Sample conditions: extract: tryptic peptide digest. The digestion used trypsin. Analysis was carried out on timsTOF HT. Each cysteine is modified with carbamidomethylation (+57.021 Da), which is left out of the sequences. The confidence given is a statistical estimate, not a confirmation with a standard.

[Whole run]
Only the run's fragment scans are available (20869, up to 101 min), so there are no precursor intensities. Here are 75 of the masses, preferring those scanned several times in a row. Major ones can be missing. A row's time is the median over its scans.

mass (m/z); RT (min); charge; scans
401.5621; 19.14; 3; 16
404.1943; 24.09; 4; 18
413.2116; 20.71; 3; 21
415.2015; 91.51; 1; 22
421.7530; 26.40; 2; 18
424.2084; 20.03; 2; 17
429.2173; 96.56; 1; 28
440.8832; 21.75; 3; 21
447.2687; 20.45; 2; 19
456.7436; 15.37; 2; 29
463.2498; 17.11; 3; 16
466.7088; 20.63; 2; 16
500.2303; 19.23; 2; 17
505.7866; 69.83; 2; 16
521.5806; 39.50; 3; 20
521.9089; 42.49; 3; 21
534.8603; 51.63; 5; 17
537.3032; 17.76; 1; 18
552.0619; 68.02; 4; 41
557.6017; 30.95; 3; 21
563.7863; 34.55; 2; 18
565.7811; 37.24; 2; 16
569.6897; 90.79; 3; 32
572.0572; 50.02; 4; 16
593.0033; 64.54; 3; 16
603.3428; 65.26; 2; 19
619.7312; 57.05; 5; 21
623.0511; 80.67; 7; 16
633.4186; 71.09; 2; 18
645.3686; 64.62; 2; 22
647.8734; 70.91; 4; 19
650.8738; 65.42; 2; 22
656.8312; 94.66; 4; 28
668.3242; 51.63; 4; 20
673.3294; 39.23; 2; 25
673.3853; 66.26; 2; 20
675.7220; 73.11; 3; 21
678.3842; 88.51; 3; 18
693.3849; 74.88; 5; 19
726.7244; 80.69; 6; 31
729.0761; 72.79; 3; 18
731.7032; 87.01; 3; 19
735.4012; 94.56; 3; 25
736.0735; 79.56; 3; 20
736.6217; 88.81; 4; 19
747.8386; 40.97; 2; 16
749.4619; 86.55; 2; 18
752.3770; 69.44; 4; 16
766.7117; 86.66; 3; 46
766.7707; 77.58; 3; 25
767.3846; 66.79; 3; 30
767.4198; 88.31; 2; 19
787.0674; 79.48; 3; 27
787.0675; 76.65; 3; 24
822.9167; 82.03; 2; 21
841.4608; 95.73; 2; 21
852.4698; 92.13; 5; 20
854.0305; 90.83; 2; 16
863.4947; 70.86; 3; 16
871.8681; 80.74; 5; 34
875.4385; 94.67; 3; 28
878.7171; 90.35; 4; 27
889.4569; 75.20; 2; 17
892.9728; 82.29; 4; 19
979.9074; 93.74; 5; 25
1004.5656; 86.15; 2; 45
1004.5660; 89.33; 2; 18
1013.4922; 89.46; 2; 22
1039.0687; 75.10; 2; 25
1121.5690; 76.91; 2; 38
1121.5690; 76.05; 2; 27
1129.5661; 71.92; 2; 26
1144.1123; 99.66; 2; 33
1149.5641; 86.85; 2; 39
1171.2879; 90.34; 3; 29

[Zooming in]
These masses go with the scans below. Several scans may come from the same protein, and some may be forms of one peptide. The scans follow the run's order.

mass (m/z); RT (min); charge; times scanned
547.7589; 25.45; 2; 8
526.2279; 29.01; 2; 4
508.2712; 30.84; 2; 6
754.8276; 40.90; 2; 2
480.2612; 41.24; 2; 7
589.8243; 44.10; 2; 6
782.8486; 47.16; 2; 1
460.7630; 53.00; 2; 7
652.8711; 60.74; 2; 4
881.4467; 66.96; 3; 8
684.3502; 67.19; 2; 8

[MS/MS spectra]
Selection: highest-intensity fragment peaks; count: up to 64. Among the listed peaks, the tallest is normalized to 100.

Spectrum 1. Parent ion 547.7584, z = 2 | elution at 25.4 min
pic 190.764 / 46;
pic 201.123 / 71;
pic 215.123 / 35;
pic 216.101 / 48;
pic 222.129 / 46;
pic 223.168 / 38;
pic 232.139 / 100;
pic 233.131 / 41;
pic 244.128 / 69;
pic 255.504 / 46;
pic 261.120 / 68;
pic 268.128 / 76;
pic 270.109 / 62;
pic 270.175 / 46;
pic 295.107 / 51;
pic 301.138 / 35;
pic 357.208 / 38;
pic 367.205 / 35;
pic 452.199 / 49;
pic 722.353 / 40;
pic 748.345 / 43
Identified fragments: y2 = 232.14, a2 = 233.13, b2 = 261.12, b7 = 748.35
Proposed peptide: YPSTVAEDGR, probability 35%
Protein: Kazal-like domain-containing protein (A0A8B9EJX1), if the peptide is right

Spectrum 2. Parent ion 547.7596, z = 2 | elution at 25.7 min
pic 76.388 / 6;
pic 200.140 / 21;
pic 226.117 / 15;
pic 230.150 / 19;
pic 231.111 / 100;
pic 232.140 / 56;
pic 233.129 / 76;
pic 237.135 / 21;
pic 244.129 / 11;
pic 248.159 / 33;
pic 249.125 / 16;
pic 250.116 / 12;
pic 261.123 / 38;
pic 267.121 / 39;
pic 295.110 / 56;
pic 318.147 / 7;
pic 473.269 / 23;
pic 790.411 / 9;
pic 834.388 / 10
Identified fragments: y2 = 232.14, a2 = 233.13, b2 = 261.12, y8 = 834.39
Proposed peptide: YPSTVAEDGR, probability 25%
Protein: Kazal-like domain-containing protein (A0A8B9EJX1), if the peptide is right

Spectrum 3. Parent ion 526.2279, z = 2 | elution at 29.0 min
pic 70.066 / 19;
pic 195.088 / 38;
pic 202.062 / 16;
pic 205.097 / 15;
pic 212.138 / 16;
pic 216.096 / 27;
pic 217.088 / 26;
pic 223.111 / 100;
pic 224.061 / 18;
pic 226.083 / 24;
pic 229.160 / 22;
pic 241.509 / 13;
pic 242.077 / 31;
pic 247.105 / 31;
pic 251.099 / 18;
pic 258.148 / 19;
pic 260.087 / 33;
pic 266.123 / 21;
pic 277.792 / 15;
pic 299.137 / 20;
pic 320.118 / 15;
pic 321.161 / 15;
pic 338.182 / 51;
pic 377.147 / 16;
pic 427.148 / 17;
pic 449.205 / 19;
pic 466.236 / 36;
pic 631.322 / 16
Identified fragments: b3-H2O = 242.08, b3 = 260.09, y2-NH3 = 321.16, y2 = 338.18, y3 = 466.24
Proposed peptide: GDSYYQYR, probability 90%
Protein: Hemopexin (HPX, A0A8B9EGH7)

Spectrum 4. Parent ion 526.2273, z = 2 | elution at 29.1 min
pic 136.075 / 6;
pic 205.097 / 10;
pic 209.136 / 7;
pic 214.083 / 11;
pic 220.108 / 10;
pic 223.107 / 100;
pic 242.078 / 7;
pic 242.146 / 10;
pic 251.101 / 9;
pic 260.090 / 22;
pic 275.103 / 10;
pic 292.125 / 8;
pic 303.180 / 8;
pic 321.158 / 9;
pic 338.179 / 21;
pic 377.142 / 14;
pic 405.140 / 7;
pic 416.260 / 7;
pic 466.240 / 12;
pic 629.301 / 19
The same precursor as scan 3 and at about the same time. The peaks in common include that scan's b3, y2 and y3.
Identified fragments: imm(Y) = 136.08, b3-H2O = 242.08, b3 = 260.09, y2-NH3 = 321.16, y2 = 338.18, b4-H2O = 405.14, y3 = 466.24, y4 = 629.30
Proposed peptide: GDSYYQYR, probability 99%
Protein: Hemopexin (HPX, A0A8B9EGH7)

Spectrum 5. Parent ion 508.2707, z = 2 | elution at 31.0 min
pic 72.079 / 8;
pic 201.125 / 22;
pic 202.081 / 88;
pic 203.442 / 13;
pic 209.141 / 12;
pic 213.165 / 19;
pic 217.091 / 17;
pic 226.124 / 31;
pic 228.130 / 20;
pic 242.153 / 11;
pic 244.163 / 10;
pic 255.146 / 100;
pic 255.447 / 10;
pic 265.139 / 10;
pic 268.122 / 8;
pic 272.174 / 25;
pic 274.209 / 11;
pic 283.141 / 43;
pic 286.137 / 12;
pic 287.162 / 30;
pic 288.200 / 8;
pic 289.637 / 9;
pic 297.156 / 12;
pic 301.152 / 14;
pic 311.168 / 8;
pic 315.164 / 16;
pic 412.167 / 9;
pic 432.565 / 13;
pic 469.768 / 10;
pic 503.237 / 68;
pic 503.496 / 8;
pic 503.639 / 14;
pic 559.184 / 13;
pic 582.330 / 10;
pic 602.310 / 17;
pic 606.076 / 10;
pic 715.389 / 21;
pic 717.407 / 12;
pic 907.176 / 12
Identified fragments: imm(V) = 72.08, b3 = 202.08, y2-NH3 = 255.15, y2 = 272.17, b4-H2O = 283.14, b4 = 301.15, y4 = 503.24, y5 = 602.31, y6 = 715.39
Proposed peptide: GGSVLVACPR, probability 99%
Protein: Kazal-like domain-containing protein (A0A8B9EJX1)

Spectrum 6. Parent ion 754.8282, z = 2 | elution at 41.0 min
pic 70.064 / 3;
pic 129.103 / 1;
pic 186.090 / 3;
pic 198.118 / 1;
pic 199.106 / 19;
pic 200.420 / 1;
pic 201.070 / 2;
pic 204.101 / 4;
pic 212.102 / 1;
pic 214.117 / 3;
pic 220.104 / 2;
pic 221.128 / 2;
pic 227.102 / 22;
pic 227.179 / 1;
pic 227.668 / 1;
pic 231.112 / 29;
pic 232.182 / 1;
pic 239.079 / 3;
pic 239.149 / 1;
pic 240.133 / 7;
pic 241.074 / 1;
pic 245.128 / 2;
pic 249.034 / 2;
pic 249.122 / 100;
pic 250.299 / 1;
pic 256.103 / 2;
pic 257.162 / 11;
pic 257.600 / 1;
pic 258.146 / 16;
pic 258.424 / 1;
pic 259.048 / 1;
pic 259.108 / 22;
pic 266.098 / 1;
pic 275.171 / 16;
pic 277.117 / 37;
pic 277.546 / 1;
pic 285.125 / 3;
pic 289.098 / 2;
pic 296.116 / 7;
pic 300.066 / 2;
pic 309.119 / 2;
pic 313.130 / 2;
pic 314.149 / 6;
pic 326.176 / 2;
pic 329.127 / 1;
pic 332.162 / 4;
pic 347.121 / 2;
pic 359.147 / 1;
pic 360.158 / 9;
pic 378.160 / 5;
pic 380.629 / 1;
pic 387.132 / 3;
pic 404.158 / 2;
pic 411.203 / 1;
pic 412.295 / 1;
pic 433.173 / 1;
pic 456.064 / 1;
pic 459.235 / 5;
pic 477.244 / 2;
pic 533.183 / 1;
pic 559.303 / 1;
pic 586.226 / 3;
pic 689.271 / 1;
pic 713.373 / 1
Identified fragments: nothing assigned
Proposed peptide: unknown

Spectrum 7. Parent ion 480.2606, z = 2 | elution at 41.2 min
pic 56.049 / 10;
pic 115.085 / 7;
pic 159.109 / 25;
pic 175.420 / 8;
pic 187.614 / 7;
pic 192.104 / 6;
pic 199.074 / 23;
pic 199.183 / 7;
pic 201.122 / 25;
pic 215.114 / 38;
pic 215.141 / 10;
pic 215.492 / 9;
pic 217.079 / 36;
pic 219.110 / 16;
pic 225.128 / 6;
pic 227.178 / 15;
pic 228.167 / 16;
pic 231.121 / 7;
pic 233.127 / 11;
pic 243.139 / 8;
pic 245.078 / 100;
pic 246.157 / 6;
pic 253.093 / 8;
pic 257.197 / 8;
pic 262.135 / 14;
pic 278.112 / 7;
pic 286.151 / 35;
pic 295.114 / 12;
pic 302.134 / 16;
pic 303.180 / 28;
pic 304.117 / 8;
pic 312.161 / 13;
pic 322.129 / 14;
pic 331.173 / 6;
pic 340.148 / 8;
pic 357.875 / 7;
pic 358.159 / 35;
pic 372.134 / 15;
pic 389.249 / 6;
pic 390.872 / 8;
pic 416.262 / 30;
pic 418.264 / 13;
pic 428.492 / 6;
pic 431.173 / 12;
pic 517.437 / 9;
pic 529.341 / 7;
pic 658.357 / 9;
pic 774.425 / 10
Identified fragments: y2 = 246.16, y3-NH3 = 286.15, b3 = 302.13, y3 = 303.18, y4 = 416.26, b4 = 431.17, y5 = 529.34
Proposed peptide: SVDELLGAR, probability 99%
Protein: Hemopexin (HPX, A0A8B9EGH7)

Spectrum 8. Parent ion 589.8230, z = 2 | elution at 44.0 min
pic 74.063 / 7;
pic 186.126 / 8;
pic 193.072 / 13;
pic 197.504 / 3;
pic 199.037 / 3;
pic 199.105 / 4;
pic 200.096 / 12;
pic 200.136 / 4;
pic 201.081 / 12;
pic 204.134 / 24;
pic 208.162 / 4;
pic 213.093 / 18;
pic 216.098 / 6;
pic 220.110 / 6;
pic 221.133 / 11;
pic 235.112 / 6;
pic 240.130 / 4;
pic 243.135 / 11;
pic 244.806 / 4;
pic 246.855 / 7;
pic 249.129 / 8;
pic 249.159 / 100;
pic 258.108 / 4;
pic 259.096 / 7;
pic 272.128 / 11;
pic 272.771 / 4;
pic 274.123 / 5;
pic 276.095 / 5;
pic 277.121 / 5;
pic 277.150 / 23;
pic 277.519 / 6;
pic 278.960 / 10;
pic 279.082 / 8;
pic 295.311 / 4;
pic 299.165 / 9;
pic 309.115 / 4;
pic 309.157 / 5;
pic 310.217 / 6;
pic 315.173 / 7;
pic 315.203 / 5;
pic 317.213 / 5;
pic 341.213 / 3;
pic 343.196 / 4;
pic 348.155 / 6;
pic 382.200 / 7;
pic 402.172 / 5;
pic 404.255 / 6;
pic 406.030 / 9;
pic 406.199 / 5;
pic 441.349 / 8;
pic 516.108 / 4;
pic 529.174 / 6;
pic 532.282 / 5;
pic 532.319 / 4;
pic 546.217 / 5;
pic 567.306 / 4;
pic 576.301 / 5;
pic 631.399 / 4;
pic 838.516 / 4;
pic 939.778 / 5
Identified fragments: y2-H2O = 186.13, y2 = 204.13, a2 = 249.16, b2 = 277.15, y3 = 317.21, y7-NH3++ = 343.20, y4 = 404.26, b3 = 406.20, y5 = 532.32
Proposed peptide: YLEAAVQSLGK, probability 99%
Protein: Fetuin B (A0A8B9D1K0)

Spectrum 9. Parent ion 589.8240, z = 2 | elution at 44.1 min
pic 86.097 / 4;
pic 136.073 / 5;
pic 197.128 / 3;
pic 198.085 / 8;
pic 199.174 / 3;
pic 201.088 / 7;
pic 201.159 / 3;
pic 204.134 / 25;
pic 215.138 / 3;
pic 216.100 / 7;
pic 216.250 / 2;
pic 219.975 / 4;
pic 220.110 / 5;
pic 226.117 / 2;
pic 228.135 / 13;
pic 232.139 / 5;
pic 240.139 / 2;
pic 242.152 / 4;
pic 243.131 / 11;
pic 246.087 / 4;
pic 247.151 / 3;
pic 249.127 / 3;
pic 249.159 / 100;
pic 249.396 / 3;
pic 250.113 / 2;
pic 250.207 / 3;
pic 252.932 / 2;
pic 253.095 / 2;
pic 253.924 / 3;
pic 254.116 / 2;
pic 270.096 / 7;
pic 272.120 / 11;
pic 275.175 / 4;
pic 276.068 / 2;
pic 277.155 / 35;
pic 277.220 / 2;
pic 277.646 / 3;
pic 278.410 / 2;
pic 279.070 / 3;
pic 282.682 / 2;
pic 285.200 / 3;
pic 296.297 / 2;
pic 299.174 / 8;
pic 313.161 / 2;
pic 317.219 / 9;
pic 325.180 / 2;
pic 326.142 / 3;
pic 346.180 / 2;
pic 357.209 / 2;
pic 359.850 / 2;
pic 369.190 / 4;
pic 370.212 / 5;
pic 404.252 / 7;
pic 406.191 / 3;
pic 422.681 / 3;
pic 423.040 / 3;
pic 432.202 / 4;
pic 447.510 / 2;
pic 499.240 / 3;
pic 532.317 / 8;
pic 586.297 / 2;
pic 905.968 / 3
Same precursor as scan 8 and at about the same time. Shared peaks include that scan's b2, b3, y2, y3, y4 and y5.
Identified fragments: imm(L/I) = 86.10, imm(Y) = 136.07, internal EA = 201.09, y2 = 204.13, internal QS = 216.10, internal VQ = 228.14, internal AAV = 242.15, a2 = 249.16, b2 = 277.16, internal AVQ = 299.17, y3 = 317.22, internal AAVQ = 370.21, y4 = 404.25, b3 = 406.19, y5 = 532.32
Proposed peptide: YLEAAVQSLGK, probability 99%
Protein: Fetuin B (A0A8B9D1K0)

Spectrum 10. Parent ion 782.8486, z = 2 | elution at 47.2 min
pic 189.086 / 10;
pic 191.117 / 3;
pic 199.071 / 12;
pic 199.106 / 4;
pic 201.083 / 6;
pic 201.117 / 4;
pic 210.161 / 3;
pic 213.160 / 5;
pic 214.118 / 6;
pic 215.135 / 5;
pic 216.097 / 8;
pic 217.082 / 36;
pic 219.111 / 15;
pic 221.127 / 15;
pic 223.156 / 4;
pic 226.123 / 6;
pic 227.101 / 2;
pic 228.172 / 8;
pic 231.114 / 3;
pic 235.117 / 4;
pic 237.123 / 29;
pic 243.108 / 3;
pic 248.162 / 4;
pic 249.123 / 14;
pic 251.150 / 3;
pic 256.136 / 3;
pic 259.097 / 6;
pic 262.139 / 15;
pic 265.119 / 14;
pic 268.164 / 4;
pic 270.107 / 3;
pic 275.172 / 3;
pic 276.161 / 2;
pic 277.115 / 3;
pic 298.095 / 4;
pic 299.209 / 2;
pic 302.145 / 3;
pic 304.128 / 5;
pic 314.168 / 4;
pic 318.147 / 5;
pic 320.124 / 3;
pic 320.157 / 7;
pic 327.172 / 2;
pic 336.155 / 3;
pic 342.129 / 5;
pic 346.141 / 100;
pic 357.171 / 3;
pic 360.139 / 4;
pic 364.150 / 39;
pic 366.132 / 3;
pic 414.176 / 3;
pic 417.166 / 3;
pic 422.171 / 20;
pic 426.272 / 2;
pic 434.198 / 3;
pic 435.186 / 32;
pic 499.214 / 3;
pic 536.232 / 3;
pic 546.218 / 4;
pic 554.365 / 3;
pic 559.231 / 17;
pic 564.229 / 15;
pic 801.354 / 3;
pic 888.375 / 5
Identified fragments: a2 = 189.09, internal FA-CO = 191.12, b2-H2O = 199.07, b2 = 217.08, internal FA = 219.11, internal TF-CO = 221.13, internal LH-CO = 223.16, internal TF-H2O = 231.11, internal TF = 249.12, internal LH = 251.15, y2 = 262.14, internal HC = 298.10, internal AEL = 314.17, internal TFA = 320.16, a3 = 336.16, b3-H2O = 346.14, b3 = 364.15, y3 = 422.17, b4 = 435.19, a5 = 536.23, b5-H2O = 546.22, y4 = 559.23, b5 = 564.23, y6 = 801.35, y7 = 888.38
Proposed peptide: DTFAELSELHCDK, probability 99%
Protein: Globin domain-containing protein (A0A8C0NL73, Canis lupus)

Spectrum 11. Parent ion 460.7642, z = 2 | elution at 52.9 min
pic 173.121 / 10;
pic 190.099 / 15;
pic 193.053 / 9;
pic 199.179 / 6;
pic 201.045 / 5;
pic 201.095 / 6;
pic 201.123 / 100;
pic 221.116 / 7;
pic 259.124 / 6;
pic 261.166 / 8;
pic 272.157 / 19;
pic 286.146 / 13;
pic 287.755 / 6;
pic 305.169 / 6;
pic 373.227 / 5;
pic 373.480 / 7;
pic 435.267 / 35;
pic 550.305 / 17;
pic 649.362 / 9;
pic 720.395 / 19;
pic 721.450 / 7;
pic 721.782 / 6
Identified fragments: b2 = 201.12, b3 = 272.16, y3 = 435.27, y4 = 550.31, y5 = 649.36, y6 = 720.40
Proposed peptide: SIAVDLFR, probability 95%
Protein: Hemopexin (HPX, A0A8B9EGH7)

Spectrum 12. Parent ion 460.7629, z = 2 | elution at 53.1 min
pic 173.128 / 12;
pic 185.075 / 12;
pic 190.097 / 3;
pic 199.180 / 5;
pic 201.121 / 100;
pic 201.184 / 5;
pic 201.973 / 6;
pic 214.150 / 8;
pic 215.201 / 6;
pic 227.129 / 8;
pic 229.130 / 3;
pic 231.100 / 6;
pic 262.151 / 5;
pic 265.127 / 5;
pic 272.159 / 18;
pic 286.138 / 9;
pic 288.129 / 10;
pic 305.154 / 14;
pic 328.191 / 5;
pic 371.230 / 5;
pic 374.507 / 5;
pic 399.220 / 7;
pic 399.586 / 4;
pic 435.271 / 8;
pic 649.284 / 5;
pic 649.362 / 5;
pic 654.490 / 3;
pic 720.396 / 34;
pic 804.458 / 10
The same precursor as scan 11 and at about the same time. Recurring here: that scan's b2, b3, y3, y5 and y6.
Identified fragments: a2 = 173.13, b2 = 201.12, b3 = 272.16, internal AVD = 286.14, y2-NH3 = 305.15, b4 = 371.23, internal IAVD = 399.22, y3 = 435.27, y5 = 649.36, y6 = 720.40
Proposed peptide: SIAVDLFR, probability 95%
Protein: Hemopexin (HPX, A0A8B9EGH7)

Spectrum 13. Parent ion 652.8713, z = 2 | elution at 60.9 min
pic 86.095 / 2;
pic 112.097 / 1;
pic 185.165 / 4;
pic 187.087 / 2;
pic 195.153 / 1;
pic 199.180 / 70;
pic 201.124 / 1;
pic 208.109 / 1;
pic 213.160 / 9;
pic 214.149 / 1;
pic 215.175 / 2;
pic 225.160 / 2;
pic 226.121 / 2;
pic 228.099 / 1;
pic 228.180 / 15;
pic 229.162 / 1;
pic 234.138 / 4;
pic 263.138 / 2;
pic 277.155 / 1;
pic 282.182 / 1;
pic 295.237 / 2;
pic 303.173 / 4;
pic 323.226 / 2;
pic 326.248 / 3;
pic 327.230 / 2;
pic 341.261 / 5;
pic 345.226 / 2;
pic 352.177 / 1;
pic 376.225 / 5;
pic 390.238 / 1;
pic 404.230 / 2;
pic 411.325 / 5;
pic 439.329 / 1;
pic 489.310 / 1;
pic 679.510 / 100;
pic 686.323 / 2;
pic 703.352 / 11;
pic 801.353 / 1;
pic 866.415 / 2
Identified fragments: imm(L/I) = 86.10, a2 = 185.17, b2-H2O = 195.15, b2 = 213.16, y2 = 303.17, b3 = 326.25, b4 = 439.33, y7 = 866.42
Proposed peptide: VLLLMMTLSQR, probability 90%
Protein: Adhesion G protein-coupled receptor G7 (ADGRG7, A0ABI7X921, Felis catus)

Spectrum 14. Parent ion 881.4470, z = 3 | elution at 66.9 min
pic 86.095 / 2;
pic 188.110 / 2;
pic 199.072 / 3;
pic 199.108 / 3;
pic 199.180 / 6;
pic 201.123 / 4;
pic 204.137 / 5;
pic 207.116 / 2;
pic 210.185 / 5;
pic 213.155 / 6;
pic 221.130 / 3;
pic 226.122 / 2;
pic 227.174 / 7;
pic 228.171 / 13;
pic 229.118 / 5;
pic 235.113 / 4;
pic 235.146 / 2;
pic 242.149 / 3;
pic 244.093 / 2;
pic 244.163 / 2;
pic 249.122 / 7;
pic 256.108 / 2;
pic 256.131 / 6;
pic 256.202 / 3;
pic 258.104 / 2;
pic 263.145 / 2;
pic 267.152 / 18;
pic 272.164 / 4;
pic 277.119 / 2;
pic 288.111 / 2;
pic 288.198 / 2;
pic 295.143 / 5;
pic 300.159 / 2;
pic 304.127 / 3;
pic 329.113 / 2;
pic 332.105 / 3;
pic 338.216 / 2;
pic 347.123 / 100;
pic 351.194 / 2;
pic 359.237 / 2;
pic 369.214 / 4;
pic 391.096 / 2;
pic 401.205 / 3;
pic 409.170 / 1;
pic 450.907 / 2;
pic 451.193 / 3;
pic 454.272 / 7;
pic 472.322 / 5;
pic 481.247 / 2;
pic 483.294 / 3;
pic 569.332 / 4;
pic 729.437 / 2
Identified fragments: imm(L/I) = 86.10, b2 = 228.17, b5++ = 242.15, y2 = 288.20, y3 = 359.24, y4 = 472.32, b5 = 483.29, y5-H2O = 569.33, y7 = 729.44
Proposed peptide: KVPSALLSPTCDDTAVEEAADLALR, probability 50%
Protein: Fetuin B (A0A8B9D1K0), if the peptide is right

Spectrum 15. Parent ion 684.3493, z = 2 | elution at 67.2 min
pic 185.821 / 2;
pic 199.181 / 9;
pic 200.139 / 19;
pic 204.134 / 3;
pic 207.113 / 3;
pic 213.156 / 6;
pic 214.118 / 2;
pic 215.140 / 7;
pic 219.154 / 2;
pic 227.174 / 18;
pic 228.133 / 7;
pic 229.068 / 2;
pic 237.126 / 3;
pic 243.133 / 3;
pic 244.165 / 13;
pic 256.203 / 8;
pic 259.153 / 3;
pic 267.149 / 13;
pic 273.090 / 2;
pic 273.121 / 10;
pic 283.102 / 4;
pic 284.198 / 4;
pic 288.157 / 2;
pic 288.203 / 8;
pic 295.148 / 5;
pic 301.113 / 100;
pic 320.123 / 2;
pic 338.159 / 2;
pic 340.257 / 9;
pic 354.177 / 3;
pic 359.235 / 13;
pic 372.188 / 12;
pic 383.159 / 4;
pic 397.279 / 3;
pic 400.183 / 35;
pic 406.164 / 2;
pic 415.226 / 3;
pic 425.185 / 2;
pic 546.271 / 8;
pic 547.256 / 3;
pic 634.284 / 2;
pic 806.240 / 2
Identified fragments: internal QV-CO = 200.14, internal QV = 228.13, a3 = 273.12, b3-H2O = 283.10, y2 = 288.20, b3 = 301.11, y3 = 359.24, a4 = 372.19, b4-NH3 = 383.16, b4 = 400.18, b5 = 547.26, b6 = 634.28
Proposed peptide: GDQVFSFDLALR, probability 95%
Protein: Hemopexin (HPX, A0A8B9EGH7)

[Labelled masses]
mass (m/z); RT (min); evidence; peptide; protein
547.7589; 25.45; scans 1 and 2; YPSTVAEDGR (only a guess); Kazal-like domain-containing protein (A0A8B9EJX1), if the peptide is right
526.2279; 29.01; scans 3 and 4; GDSYYQYR; HPX
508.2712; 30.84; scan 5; GGSVLVACPR; Kazal-like domain-containing protein (A0A8B9EJX1)
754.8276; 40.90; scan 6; not assigned; -
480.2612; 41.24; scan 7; SVDELLGAR; HPX
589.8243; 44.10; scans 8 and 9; YLEAAVQSLGK; Fetuin B (A0A8B9D1K0)
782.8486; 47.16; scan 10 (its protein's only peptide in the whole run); DTFAELSELHCDK; Globin domain-containing protein (A0A8C0NL73) (rests on one peptide)
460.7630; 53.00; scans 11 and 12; SIAVDLFR; HPX
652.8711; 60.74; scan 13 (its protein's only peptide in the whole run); VLLLMMTLSQR; ADGRG7 (rests on one peptide)
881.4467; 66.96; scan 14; KVPSALLSPTCDDTAVEEAADLALR (uncertain); Fetuin B (A0A8B9D1K0), if the peptide is right
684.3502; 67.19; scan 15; GDQVFSFDLALR; HPX

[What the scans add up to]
- Scans 3, 4, 7, 11, 12 and 15: 4 peptides of Hemopexin (HPX, A0A8B9EGH7). These scans cover residues 176-187, 416-432 and 439-446 of its 449 residues.